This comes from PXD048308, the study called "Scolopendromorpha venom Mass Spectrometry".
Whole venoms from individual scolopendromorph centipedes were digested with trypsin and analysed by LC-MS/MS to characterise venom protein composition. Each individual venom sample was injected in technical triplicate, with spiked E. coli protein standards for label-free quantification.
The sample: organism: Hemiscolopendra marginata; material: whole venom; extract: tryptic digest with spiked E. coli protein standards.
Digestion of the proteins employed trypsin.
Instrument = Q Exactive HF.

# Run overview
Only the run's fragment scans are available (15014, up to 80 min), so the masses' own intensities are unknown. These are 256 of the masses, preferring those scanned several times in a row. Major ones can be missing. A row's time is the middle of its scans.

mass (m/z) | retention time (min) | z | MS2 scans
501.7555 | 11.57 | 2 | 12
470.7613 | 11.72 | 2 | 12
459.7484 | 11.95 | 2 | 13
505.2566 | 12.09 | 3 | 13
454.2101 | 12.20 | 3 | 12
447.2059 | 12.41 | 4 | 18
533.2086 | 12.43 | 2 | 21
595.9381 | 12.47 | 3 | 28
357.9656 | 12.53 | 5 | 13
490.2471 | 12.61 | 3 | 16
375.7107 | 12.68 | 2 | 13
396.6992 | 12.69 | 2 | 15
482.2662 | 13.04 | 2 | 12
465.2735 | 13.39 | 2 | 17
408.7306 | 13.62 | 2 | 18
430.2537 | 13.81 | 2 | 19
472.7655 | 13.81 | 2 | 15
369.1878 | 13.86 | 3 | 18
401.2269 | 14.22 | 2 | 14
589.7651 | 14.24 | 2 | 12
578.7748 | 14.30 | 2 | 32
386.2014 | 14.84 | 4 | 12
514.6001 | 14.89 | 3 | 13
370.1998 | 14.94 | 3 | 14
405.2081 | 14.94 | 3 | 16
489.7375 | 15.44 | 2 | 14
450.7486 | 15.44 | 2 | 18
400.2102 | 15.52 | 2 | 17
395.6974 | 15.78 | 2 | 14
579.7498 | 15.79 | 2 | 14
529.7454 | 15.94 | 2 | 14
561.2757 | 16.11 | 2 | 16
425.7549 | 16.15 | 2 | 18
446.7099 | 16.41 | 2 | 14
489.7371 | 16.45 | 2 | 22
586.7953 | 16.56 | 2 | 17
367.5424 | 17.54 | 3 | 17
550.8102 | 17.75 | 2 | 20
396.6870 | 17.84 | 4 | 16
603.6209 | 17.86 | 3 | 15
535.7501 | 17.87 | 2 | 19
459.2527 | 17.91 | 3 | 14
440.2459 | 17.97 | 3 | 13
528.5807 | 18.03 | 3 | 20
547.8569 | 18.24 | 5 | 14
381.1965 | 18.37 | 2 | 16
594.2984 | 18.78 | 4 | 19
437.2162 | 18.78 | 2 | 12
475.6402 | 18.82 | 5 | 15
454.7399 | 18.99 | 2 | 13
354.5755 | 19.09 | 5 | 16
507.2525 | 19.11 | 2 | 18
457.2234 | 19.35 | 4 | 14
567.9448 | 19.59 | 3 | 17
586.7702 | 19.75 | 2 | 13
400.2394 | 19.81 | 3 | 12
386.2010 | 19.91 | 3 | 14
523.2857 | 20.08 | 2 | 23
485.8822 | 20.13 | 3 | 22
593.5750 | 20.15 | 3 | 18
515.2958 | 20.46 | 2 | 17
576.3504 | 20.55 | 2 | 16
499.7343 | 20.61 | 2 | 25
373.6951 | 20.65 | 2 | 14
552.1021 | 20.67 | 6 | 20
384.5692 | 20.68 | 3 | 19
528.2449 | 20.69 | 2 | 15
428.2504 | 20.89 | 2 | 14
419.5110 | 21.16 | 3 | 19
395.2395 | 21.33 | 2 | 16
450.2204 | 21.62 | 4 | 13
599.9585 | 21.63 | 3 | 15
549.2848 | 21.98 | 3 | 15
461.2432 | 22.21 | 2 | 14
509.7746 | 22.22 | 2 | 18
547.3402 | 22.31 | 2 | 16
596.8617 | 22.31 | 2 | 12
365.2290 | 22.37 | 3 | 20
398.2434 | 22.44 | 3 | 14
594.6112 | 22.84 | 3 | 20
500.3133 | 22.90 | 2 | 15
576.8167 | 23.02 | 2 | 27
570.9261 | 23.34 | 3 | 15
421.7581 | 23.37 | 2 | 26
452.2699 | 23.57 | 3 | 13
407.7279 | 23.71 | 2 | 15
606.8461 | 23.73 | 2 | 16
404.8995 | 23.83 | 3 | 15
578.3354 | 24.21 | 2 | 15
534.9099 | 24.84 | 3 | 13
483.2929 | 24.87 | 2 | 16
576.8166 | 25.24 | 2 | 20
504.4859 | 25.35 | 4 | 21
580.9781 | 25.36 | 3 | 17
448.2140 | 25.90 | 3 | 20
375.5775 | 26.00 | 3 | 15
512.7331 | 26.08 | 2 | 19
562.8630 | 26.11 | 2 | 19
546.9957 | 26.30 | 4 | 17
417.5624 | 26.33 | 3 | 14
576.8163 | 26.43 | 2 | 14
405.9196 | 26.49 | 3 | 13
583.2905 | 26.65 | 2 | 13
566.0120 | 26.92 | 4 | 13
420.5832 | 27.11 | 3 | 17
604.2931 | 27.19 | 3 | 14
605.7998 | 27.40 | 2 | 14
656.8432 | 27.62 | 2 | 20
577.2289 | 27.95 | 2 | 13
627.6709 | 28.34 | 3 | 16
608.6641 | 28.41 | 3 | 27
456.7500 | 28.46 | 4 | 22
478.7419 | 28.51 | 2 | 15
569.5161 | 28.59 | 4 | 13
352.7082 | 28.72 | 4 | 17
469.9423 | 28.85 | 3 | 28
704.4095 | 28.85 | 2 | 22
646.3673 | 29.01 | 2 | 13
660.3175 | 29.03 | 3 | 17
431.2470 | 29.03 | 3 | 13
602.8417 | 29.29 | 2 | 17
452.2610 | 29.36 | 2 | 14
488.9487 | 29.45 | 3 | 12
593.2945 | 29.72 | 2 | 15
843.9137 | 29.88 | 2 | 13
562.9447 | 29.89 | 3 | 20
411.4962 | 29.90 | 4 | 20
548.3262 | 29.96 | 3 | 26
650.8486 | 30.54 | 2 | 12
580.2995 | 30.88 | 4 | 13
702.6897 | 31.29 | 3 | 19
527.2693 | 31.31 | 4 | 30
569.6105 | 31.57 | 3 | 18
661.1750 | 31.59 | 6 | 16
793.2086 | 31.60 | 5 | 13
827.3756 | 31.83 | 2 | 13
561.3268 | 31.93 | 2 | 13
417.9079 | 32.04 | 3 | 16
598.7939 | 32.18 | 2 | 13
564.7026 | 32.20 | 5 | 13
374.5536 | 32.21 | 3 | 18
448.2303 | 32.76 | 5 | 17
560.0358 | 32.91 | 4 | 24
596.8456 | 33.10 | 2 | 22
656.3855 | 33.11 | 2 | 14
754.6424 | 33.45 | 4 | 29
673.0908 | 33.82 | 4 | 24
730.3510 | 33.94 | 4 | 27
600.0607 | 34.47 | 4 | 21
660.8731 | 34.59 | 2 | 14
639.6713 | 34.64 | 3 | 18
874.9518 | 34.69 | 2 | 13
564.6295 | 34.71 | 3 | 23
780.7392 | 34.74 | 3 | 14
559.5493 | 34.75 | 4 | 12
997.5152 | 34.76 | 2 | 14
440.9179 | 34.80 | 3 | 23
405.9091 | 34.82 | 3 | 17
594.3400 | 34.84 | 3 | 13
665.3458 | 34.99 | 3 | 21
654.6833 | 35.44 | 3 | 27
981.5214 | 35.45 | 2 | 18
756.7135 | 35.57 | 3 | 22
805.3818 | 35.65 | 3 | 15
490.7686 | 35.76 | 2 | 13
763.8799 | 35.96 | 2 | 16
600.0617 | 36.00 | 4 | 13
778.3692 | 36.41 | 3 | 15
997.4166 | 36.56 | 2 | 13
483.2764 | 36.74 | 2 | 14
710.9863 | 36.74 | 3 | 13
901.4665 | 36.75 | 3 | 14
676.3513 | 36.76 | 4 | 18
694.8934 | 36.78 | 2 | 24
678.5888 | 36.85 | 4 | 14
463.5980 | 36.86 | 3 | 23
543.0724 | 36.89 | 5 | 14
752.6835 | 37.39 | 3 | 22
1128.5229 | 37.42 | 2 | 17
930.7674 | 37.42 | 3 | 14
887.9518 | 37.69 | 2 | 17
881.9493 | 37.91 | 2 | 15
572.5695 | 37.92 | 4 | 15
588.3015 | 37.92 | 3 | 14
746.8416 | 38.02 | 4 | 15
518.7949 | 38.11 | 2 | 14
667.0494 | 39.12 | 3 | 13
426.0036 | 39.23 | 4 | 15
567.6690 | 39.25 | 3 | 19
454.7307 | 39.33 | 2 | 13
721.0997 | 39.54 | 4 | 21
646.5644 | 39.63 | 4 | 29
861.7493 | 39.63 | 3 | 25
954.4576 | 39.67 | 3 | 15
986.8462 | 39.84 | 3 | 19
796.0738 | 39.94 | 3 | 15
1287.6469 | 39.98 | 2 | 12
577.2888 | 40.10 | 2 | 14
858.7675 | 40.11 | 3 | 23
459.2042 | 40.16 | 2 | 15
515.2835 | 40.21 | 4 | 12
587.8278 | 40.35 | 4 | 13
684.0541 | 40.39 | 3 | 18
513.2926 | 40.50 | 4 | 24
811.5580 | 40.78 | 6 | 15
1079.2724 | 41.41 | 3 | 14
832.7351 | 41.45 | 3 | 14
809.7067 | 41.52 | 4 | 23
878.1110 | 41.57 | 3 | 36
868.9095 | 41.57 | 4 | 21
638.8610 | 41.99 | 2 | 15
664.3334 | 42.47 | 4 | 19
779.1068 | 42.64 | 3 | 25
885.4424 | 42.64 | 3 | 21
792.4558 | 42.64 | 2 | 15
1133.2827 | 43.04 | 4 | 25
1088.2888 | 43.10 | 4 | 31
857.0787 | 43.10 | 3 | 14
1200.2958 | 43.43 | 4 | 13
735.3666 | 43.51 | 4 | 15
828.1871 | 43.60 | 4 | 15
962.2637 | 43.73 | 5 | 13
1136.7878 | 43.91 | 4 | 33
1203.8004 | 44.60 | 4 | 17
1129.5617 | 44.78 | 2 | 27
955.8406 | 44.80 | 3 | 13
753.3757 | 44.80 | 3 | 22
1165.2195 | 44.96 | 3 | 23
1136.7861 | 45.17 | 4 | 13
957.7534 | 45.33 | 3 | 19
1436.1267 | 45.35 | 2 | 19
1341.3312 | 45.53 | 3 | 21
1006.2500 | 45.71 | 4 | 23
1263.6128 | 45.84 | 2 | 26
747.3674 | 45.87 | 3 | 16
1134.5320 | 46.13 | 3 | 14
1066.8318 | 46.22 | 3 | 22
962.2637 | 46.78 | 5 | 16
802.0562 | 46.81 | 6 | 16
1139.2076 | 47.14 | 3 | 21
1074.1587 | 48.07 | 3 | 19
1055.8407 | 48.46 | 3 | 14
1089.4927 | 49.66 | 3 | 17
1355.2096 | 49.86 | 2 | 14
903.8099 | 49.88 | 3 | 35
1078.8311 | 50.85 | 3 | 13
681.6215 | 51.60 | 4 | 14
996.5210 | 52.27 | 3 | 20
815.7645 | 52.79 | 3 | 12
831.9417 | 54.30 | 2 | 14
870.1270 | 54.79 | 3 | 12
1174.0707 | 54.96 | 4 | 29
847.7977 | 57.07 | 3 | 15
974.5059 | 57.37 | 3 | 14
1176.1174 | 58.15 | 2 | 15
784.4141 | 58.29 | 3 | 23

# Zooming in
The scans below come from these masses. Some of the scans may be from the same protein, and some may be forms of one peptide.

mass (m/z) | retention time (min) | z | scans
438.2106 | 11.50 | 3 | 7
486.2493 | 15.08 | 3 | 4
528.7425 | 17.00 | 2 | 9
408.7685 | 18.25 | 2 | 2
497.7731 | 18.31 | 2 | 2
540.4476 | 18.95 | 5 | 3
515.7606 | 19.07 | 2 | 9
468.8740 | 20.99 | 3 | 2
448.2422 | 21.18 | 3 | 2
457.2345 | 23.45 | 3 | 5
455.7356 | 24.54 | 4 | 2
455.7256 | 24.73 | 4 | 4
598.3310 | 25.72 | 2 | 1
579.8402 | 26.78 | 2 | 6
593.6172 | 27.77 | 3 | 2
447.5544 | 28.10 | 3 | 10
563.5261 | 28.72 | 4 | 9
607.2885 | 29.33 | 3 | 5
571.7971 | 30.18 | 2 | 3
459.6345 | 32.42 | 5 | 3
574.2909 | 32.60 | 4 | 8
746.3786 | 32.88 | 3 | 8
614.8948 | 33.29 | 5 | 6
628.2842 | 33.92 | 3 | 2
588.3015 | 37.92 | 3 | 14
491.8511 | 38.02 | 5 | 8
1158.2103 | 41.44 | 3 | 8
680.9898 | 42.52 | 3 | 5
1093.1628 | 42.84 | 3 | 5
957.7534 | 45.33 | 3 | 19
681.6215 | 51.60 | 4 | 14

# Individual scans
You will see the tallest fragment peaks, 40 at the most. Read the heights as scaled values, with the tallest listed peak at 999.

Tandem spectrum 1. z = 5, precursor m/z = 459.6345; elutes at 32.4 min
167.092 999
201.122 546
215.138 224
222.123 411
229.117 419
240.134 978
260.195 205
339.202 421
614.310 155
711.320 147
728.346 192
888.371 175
Assignment: IEKVEILRDFYC(cam)NC(cam)H(cam)IK - low, 40%
Annotation:
a2	215.14
y2	260.20
y5	728.35
y6	888.37
y4	614.31
y5-NH3	711.32

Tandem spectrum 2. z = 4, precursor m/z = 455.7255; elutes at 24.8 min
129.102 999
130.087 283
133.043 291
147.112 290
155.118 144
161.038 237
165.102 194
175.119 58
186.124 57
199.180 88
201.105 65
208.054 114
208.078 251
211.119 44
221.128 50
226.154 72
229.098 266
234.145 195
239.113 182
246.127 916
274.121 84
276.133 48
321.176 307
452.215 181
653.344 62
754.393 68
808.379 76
Assignment: C(cam)IFQHTPKDQLMSSK - high, 90%
Annotation:
y1-H2O	129.10
a2	246.13
y3	321.18
a1	133.04
y1	147.11
y1-NH3	130.09
y2	234.15
int HT	239.11
y4	452.22
b2	274.12
y7	808.38
int PK	226.15
int FQ	276.13
int HT-CO	211.12

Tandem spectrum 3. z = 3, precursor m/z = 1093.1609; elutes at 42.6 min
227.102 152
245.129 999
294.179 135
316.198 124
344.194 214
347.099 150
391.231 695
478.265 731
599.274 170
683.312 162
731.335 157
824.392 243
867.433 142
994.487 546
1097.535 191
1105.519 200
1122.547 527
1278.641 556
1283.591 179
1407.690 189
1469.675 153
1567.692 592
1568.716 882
Assignment: none found

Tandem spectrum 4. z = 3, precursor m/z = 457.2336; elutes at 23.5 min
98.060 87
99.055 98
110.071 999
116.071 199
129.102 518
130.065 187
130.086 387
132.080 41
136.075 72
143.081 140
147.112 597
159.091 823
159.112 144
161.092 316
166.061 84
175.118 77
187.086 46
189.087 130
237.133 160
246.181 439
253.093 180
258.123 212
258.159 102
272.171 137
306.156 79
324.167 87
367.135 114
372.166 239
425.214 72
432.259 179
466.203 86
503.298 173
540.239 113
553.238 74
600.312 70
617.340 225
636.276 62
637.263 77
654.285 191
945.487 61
Assignment: TSVHDNVNAWVK - very high, 99%
Annotation:
immonium H	110.07
immonium W	159.09
y1	147.11
y1-H2O	129.10
y2	246.18
y1-NH3	130.09
a2	161.09
int NAW	372.17
y5	617.34
int AW	258.12
b6	654.29
int HD	253.09
y3	432.26
y4	503.30
int VH	237.13
b2	189.09
int HDN	367.14
b5	540.24
int SVH	324.17
int VHDN	466.20
int SVH-H2O	306.16
b6-NH3	637.26
b4	425.21
y5-NH3	600.31
b6-H2O	636.28
y8	945.49

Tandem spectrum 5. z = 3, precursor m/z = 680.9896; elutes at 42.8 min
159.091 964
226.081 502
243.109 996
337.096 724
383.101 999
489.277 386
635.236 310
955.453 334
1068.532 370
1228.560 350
Assignment: NQIGDWVC(cam)LAEHESNLR - high, 90%
Annotation:
b2	243.11
immonium W	159.09
b2-NH3	226.08
y4	489.28
y9	1068.53
y10	1228.56
y8	955.45

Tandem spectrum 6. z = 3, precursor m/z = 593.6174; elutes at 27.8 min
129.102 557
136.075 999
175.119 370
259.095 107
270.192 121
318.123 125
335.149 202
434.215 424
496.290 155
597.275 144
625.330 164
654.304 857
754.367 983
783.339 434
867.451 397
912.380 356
Assignment: RIPEEELEEGYVC(cam)R - very high, 99%
Annotation:
immonium Y	136.08
b6	754.37
y5	654.30
y6	783.34
y3	434.22
b7	867.45
y1	175.12
y7	912.38
y2	335.15
b5	625.33
b4	496.29
y4	597.28
y2-NH3	318.12
b2	270.19

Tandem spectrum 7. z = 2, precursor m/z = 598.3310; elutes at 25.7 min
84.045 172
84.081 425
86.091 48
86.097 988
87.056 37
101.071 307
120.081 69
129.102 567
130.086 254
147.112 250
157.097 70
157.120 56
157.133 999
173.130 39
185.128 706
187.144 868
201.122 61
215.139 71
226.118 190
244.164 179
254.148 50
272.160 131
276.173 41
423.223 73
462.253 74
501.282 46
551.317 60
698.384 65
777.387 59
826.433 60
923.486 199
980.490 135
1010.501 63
Assignment: ALSPQFKFEK selected as M+1 - very high, 99%
Annotation:
a2	157.13
immonium L/I	86.10
b2	185.13
y1-H2O	129.10
immonium K-NH3	84.08
immonium Q	101.07
y1-NH3	130.09
y1	147.11
y7	923.49
int PQ	226.12
a3	244.16
immonium E-H2O	84.05
b3	272.16
y7 2+	462.25
y3	423.22
immonium F	120.08
y5	698.38
int LS	201.12
y4	551.32
y6	826.43
int PQFKFE	777.39
b3-H2O	254.15
int PQFK	501.28
int LS-CO	173.13

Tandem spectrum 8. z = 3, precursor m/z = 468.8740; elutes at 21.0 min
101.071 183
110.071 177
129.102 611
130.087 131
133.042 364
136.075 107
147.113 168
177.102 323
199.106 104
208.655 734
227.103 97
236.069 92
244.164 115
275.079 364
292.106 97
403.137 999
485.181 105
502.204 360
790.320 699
Assignment: C(cam)NQVLPEC(cam)C(cam)PK - very high, 99%
Annotation:
b3	403.14
y6	790.32
y1-H2O	129.10
a1	133.04
b2	275.08
b4	502.20
immonium Q	101.07
y1	147.11
y1-NH3	130.09
y2	244.16
b4-NH3	485.18
int PE-CO	199.11
int PE	227.10

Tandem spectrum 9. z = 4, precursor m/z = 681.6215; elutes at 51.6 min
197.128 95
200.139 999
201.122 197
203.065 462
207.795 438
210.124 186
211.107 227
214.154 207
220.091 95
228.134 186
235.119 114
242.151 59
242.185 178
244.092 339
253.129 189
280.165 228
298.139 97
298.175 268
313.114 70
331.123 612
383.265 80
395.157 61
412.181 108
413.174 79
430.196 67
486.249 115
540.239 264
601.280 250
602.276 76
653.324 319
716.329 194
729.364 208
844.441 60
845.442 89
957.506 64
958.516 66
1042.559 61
Assignment: QVSDQLPSILKDIESIIKDGKYHP - high, 90%
Annotation:
a2	200.14
int SDQ	331.12
int SD	203.07
int DQ	244.09
b6-H2O	653.32
int LPS	298.18
b5-H2O	540.24
int LPS-H2O	280.17
b2-NH3	211.11
int QL-CO	214.15
int SI	201.12
y6	716.33
y2	253.13
b2-H2O	210.12
b2	228.13
int LK	242.19
int GKYH	486.25
y2-H2O	235.12
b4-H2O	412.18
b3-NH3	298.14
b4-NH3	413.17
int SDQ-H2O	313.11
b4	430.20
y8 iso1	958.52
y8	957.51
y7	844.44
int QL	242.15

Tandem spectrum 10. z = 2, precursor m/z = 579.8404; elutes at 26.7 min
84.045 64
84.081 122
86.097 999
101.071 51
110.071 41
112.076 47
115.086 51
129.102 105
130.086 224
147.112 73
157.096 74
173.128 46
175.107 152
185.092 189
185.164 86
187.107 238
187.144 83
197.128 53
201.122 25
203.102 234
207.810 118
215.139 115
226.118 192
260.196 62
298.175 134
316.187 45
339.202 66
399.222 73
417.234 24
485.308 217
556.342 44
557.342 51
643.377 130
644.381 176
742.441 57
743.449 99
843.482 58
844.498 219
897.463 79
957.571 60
Assignment: TTITVSAPQIK - very high, 99%
Annotation:
immonium L/I	86.10
int VS	187.11
b2	203.10
y1-NH3	130.09
y4	485.31
int PQ	226.12
b2-H2O	185.09
a2	175.11
b3-H2O	298.18
y6	643.38
immonium K-NH3	84.08
int TI	215.14
y1-H2O	129.10
int TI-CO	187.14
y1	147.11
b4-H2O	399.22
int PQI	339.20
immonium Q-NH3	84.05
y2	260.20
y8	843.48
y7	742.44
int TI-H2O	197.13
immonium Q	101.07
int TV-CO	173.13
b3	316.19
y5	556.34
int TV	201.12
b4	417.23

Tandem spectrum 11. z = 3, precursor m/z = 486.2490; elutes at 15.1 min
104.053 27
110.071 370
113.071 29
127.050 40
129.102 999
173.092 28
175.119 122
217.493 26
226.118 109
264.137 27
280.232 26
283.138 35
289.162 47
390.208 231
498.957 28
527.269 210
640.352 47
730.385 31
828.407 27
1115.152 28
Assignment: GDKKAEGMLHTNR - moderate, 75%
Annotation:
immonium H	110.07
y3	390.21
y4	527.27
y1	175.12
y5	640.35
y2	289.16
b3-H2O	283.14
y7	828.41
immonium M	104.05
y4 2+	264.14

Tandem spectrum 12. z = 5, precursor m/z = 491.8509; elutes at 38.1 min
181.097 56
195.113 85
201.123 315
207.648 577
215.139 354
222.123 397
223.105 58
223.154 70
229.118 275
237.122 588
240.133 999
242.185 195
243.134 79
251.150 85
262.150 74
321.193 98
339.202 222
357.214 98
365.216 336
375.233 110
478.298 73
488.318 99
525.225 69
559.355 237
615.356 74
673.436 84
Assignment: IEKVEILRDFYC(cam)NC(cam)HIKFA - high, 90%
Annotation:
y2	237.12
a2	215.14
y3	365.22
int EKV-H2O	339.20
int EKV	357.21
b2	243.13
y5	615.36
y4	478.30
y8 2+	525.23

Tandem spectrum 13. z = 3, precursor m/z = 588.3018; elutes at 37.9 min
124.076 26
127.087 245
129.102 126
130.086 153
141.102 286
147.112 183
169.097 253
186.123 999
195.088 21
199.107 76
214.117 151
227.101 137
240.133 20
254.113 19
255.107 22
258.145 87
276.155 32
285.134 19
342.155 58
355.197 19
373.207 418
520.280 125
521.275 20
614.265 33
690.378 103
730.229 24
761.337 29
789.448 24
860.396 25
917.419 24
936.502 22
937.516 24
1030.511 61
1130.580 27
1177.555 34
Assignment: NVGSQFGHFVGIFPEK - very high, 99%
Annotation:
a2	186.12
y3	373.21
y1	147.11
y1-NH3	130.09
b2	214.12
int PE	227.10
y1-H2O	129.10
y4	520.28
y6	690.38
y2-H2O	258.15
int PE-CO	199.11
int FGH	342.16
y2	276.16
y7	789.45
int GH	195.09
int HF	285.13
b3-NH3	254.11
y3-H2O	355.20

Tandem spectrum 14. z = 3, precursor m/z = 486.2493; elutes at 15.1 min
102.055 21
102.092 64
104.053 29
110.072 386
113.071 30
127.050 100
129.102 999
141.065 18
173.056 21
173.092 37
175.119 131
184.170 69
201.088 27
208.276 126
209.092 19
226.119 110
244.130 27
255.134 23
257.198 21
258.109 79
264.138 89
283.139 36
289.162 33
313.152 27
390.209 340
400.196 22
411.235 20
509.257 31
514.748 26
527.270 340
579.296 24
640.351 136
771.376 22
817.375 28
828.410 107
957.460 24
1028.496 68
Assignment: GDKKAEGMLHTNR - moderate, 75%
Annotation:
immonium H	110.07
y4	527.27
y3	390.21
y5	640.35
y1	175.12
y7	828.41
y4 2+	264.14
int AEG	258.11
y9	1028.50
int AE-CO	173.09
b3-H2O	283.14
y2	289.16
y4-H2O	509.26
immonium M	104.05
b8	817.38
int DK	244.13
int AE	201.09
y9 2+	514.75
y8	957.46
y4-H2O 2+	255.13
b8-H2O 2+	400.20
immonium E	102.06
b2	173.06
int KK	257.20
b4-H2O	411.24

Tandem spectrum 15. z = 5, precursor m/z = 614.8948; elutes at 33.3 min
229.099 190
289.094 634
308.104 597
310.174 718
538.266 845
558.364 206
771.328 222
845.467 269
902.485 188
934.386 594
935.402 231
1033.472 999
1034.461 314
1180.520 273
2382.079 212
Assignment: NADDRQAYVFC(cam)QYGPGGNILRHPMYK - low, 60%
Annotation:
b9	1033.47
y4	538.27
y2	310.17
int C(cam)Q	289.09
int FC(cam)	308.10
b8	934.39
b10	1180.52
b7	771.33
int PM	229.10

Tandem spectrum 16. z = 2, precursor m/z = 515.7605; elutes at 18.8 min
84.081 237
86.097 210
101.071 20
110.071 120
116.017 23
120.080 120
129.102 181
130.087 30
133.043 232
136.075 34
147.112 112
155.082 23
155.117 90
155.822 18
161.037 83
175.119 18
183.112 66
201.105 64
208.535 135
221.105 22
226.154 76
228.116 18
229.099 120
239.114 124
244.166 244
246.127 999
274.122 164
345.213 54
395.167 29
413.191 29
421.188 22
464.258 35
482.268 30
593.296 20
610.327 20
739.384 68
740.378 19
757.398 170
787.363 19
Assignment: C(cam)IFQHTPK - very high, 99%
Annotation:
a2	246.13
y2	244.17
immonium K-NH3	84.08
a1	133.04
immonium L/I	86.10
y1-H2O	129.10
y6	757.40
b2	274.12
int HT	239.11
immonium F	120.08
immonium H	110.07
y1	147.11
y2-H2O	226.15
y6-H2O	739.38
y3	345.21
y4-H2O	464.26
y4	482.27
y1-NH3	130.09
int FQH	413.19
b3	421.19
int HT-H2O	221.11
immonium Q	101.07
y5	610.33
b6	787.36
y6-NH3	740.38

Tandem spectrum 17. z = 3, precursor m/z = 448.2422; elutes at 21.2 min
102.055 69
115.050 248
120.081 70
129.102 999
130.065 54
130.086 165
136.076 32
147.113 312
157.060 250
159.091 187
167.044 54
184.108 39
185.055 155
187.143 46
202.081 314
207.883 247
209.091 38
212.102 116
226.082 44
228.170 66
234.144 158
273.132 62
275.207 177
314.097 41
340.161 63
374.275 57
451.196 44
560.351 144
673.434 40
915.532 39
Assignment: SNEPNQLWVKK - very high, 99%
Annotation:
y1-H2O	129.10
b2	202.08
y1	147.11
immonium W	159.09
y2	275.21
y1-NH3	130.09
b2-NH3	185.06
y4	560.35
immonium E	102.06
int PNQ	340.16
y3	374.28
b3-NH3	314.10
y5	673.43
y7	915.53

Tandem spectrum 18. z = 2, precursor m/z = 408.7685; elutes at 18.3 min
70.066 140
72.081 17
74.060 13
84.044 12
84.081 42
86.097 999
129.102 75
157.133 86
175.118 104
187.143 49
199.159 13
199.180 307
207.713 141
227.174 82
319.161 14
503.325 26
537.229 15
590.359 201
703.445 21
Assignment: LLSSLKR - very high, 98%
Annotation:
immonium L/I	86.10
a2	199.18
y5	590.36
y1	175.12
b2	227.17
immonium K-NH3	84.08
y4	503.33
y6	703.45

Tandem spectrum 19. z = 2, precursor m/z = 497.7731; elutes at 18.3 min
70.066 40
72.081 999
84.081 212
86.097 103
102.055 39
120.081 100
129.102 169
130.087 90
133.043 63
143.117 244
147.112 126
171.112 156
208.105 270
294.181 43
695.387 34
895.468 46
Assignment: VAEKC(cam)IFK - very high, 99%
Annotation:
immonium V	72.08
a2	143.12
immonium K-NH3	84.08
y1-H2O	129.10
b2	171.11
y1	147.11
immonium L/I	86.10
immonium F	120.08
y1-NH3	130.09
immonium C(cam)	133.04
y7	895.47
y2	294.18
immonium E	102.06
y5	695.39

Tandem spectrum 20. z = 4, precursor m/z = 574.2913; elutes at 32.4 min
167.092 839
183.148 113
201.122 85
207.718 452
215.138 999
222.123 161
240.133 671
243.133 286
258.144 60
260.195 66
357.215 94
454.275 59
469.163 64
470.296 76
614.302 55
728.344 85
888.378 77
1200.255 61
Assignment: IEKVEILRDFYC(cam)NC(cam)H(cam)IK - low, 40%
Annotation:
a2	215.14
b2	243.13
y5	728.34
y6	888.38
b4	470.30
y2	260.20
y3	454.28
y4	614.30

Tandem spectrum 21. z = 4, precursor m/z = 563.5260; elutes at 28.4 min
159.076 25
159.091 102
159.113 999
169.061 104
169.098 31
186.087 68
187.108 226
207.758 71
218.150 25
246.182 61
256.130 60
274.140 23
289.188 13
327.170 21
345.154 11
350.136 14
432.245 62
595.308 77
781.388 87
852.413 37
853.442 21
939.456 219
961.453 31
Assignment: GQPPASNMKELHWDEEIAAK - low, 60%
Annotation:
b2-NH3	169.06
immonium W	159.09
b2	186.09
y8	961.45
y2	218.15
y3	289.19
Further peaks fit a co-eluting peptide: SVSAWYGEVK, 2+, precursor 563.28. Ions: b2 187.11, y2 246.18, b3 274.14, y4 432.25, y5 595.31, y6 781.39, y8 939.46

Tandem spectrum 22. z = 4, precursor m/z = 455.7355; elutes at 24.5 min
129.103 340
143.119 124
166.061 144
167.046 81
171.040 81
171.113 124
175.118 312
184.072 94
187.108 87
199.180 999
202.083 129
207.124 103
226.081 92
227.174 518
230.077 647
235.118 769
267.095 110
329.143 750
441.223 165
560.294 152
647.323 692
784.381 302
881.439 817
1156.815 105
Assignment: NDVVNQGLVPHSHTFR - high, 90%
Annotation:
y7	881.44
int PH	235.12
b3	329.14
y5	647.32
b2	230.08
y1	175.12
y6	784.38
y7 2+	441.22
y4	560.29
a2	202.08
int GL	171.11
int GL-CO	143.12
int PH-CO	207.12

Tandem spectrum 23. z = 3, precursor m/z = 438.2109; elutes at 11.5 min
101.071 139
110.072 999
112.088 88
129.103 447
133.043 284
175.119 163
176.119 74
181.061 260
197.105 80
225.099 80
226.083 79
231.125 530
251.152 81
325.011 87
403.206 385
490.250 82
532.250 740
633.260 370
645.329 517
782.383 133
Assignment: QNC(cam)KHLENNR - very high, 99%
Annotation:
immonium H	110.07
y4	532.25
y5	645.33
y3	403.21
immonium C(cam)	133.04
y1	175.12
a1	101.07
y6	782.38
immonium R-NH3	112.09
int HL	251.15
b2-H2O	225.10
b2-NH3	226.08

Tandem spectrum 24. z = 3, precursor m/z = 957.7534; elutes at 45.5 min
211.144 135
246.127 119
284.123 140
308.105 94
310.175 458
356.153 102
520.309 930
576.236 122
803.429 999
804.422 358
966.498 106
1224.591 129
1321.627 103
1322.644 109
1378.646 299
Assignment: SADDGDSYVFC(cam)LYGPSGNYPGEPIYK - high, 90%
Annotation:
y7	803.43
y4	520.31
y2	310.18
y13	1378.65
int PGE	284.12
int PI	211.14
y11	1224.59
y8	966.50
y12	1321.63
int PSGN	356.15
int FC(cam)	308.11

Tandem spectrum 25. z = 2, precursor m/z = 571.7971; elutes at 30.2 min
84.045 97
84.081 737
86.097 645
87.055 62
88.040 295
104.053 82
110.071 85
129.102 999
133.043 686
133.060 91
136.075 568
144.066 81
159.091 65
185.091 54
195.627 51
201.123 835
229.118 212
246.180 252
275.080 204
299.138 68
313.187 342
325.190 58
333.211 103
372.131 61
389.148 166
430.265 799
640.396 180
Assignment: DLC(cam)NPLPSKV - very high, 99%
Annotation:
a2	201.12
y4	430.27
immonium K-NH3	84.08
immonium C(cam)	133.04
immonium L/I	86.10
int PSK	313.19
a1	88.04
y2	246.18
b2	229.12
int C(cam)N	275.08
y6	640.40
b3	389.15
y3	333.21
immonium N	87.06
int C(cam)NP	372.13
int PS	185.09

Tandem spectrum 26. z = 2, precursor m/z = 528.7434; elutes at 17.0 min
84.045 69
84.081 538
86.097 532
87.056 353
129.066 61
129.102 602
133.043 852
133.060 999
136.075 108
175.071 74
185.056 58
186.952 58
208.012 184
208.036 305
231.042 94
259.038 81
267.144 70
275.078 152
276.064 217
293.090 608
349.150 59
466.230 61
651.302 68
Assignment: SSKYQGLC(cam)N - very high, 99%
Annotation:
y1	133.06
immonium C(cam)	133.04
y2	293.09
immonium K-NH3	84.08
immonium L/I	86.10
immonium N	87.06
y2-NH3	276.06
y2-H2O	275.08
immonium Y	136.08
b2	175.07
immonium Q-NH3	84.05
b6	651.30
b4	466.23
int YQG	349.15

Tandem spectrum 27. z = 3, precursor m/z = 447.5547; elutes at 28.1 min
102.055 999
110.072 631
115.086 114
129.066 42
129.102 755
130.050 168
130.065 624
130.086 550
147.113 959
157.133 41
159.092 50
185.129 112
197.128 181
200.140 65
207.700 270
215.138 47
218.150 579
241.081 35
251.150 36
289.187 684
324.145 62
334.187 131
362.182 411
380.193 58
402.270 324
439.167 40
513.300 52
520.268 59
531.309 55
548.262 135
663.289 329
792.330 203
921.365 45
Assignment: ELHWDEEIAAK - very high, 99%
Annotation:
a1	102.06
y1	147.11
y1-H2O	129.10
y3	289.19
immonium H	110.07
y2	218.15
y1-NH3	130.09
b3-H2O	362.18
b5-H2O	663.29
y4	402.27
b6-H2O	792.33
b4-H2O	548.26
int IA	185.13
y2-H2O	200.14
int HW	324.15
b3	380.19
y5	531.31
y5-H2O	513.30
immonium W	159.09
a2	215.14
b7-H2O	921.37
int IA-CO	157.13
int LH	251.15

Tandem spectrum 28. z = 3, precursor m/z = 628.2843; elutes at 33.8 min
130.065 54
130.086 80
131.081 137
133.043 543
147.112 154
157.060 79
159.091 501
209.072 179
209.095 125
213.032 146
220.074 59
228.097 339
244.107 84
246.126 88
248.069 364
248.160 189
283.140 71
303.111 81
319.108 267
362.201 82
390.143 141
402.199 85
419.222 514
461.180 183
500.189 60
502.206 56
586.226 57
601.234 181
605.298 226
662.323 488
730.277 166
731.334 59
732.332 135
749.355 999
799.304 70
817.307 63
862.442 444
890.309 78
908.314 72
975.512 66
Assignment: SC(cam)AAAGTEC(cam)LISGWGNTK - very high, 99%
Annotation:
y7	749.36
immonium C(cam)	133.04
y4	419.22
immonium W	159.09
y6	662.32
y8	862.44
b2	248.07
b3	319.11
y5	605.30
y2	248.16
b5	461.18
b7-H2O	601.23
b8-H2O	730.28
y1	147.11
b4	390.14
y7-NH3	732.33
y4-NH3	402.20
int GW	244.11
y3	362.20
int C(cam)AA	303.11
y1-NH3	130.09
b9-H2O	890.31
b9	908.31
y9	975.51
b6-H2O	500.19
a2	220.07

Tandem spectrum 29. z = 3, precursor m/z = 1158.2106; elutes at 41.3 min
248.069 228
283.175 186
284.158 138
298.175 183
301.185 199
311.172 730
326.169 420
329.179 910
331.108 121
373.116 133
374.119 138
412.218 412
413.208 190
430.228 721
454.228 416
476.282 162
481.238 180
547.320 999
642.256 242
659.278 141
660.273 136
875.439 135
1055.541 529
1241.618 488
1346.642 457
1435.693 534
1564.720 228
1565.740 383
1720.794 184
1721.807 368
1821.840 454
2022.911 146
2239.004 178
Assignment: no peptide assigned

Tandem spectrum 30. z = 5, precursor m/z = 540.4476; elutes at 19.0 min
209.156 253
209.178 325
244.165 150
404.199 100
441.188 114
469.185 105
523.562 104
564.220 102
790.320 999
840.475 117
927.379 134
Assignment: QNC(cam)KHLENNRC(cam)NQVLPEC(cam)C(cam)PK - high, 90%
Annotation:
y6	790.32
y2	244.17
b12 3+	523.56
y4	564.22
y3	404.20

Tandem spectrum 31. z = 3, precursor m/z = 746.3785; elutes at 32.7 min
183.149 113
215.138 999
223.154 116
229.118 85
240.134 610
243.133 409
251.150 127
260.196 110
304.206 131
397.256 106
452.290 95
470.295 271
Compared with scan 12, the neutral mass is about 218.10 Da lighter. The peaks in common include that scan's b2. Shifted by that mass: that scan's y4 to 260.20 (y2 here), y5 to 397.26 (y3 here).
Assignment: IEKVEILRDFYC(cam)NC(cam)HIK - high, 90%
Annotation:
a2	215.14
b2	243.13
b4	470.30
int HI	251.15
int HI-CO	223.15
y2	260.20
y3	397.26
b4-H2O	452.29
int VE	229.12

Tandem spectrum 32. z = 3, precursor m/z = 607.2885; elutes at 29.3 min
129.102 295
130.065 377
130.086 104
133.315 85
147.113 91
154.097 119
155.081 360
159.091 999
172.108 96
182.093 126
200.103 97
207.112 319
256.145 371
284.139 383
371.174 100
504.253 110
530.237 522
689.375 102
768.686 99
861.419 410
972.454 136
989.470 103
Assignment: QASFNPWQGDGKGNWK - high, 90%
Annotation:
immonium W	159.09
b5-H2O	530.24
y8	861.42
int PW	284.14
int PW-CO	256.15
y1-H2O	129.10
y9-NH3	972.45
b2-H2O	182.09
y4	504.25
y1-NH3	130.09
y9	989.47
y6	689.38
b2	200.10
a2	172.11
y1	147.11

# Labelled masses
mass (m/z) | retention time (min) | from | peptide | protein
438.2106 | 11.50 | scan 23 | QNC(cam)KHLENNR | SLPTX10 (A0A646QDC3)
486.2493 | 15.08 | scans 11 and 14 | GDKKAEGMLHTNR (uncertain) | -
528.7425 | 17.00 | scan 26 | SSKYQGLC(cam)N | Cysteine-rich venom protein (A0A646QI70)
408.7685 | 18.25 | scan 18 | LLSSLKR | Scol-DUF3472 (A0A646QFL5)
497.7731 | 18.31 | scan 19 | VAEKC(cam)IFK | Cysteine-rich venom protein (A0A646QI70)
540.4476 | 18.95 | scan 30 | QNC(cam)KHLENNRC(cam)NQVLPEC(cam)C(cam)PK | SLPTX10 (A0A646QDC3)
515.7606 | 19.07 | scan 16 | C(cam)IFQHTPK | Cysteine-rich venom protein (A0A646QFR5)
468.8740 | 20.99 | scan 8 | C(cam)NQVLPEC(cam)C(cam)PK | SLPTX10 (A0A646QDC3)
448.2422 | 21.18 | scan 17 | SNEPNQLWVKK | Venom protein (A0A646QFF7)
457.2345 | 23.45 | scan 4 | TSVHDNVNAWVK | Scol-DUF3472 (A0A646QFL5)
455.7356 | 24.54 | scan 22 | NDVVNQGLVPHSHTFR | Venom protein (A0A646QDA2)
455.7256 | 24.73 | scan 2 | C(cam)IFQHTPKDQLMSSK | Cysteine-rich venom protein (A0A646QFR5)
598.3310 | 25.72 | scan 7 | ALSPQFKFEK selected as M+1 | Venom protein (A0A646QCE5)
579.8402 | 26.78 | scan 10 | TTITVSAPQIK | Scol-DUF3472 (A0A646QFL5)
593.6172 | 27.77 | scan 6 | RIPEEELEEGYVC(cam)R | Venom protein (A0A646QCE5)
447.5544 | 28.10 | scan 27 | ELHWDEEIAAK | Cysteine-rich venom protein (A0A646QFR5)
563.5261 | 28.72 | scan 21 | GQPPASNMKELHWDEEIAAK (uncertain) | Cysteine-rich venom protein (A0A646QFR5), if the peptide is right
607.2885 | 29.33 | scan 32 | QASFNPWQGDGKGNWK | Scol-DUF3472 (A0A646QFL5)
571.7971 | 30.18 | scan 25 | DLC(cam)NPLPSKV | Scol-BPFTx (A0A646QEI5)
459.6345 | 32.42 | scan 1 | IEKVEILRDFYC(cam)NC(cam)H(cam)IK (only a guess) | SLPTX15 (A0A646QDX6), if the peptide is right
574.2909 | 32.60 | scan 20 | IEKVEILRDFYC(cam)NC(cam)H(cam)IK (only a guess) | SLPTX15 (A0A646QDX6), if the peptide is right
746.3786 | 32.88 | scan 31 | IEKVEILRDFYC(cam)NC(cam)HIK | SLPTX15 (A0A646QDX6)
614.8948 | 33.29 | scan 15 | NADDRQAYVFC(cam)QYGPGGNILRHPMYK (uncertain) | Cysteine-rich venom protein (A0A646QI70), if the peptide is right
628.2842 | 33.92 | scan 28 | SC(cam)AAAGTEC(cam)LISGWGNTK | Trypsin (P00761) of Sus scrofa, a contaminant
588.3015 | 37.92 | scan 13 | NVGSQFGHFVGIFPEK | Venom protein (A0A646QDJ2)
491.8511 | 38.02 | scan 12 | IEKVEILRDFYC(cam)NC(cam)HIKFA | SLPTX15 (A0A646QDX6)
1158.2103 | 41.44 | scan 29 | unlabelled | -
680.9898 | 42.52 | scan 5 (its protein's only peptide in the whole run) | NQIGDWVC(cam)LAEHESNLR | lysozyme (A0A646QDT3) (rests on one peptide)
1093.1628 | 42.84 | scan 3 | unlabelled | -
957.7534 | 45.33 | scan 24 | SADDGDSYVFC(cam)LYGPSGNYPGEPIYK | Cysteine-rich venom protein (A0A646QFR5)
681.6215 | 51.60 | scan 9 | QVSDQLPSILKDIESIIKDGKYHP | Scol-DUF3472 (A0A646QFL5)

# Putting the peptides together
- Scans 2, 16, 24 and 27: 4 peptides of Cysteine-rich venom protein (A0A646QFR5, Hemiscolopendra marginata). These scans cover residues 67-77, 85-99 and 165-190 of its 211 residues. Scan 21 may belong here too.
- Scans 4, 9, 10, 18 and 32: 5 peptides of Scol-DUF3472 (A0A646QFL5, Hemiscolopendra marginata). These scans cover residues 140-150, 317-323, 350-365, 375-386 and 411-434 of its 434 residues.
- Scans 6 and 7: 2 peptides of Venom protein (A0A646QCE5, Hemiscolopendra marginata). These scans cover residues 199-208 and 341-354 of its 372 residues.
- Scans 8, 23 and 30: 3 peptides of SLPTX10 (A0A646QDC3, Hemiscolopendra marginata). These scans cover residues 39-59 of its 67 residues.
- Scans 12 and 31: 2 peptides of SLPTX15 (A0A646QDX6, Hemiscolopendra marginata). These scans cover residues 58-76 of its 76 residues. Scans 1 and 20 may belong here too.
- Scans 19 and 26: 2 peptides of Cysteine-rich venom protein (A0A646QI70, Hemiscolopendra marginata). These scans cover residues 80-87 and 204-212 of its 212 residues. Scan 15 may belong here too.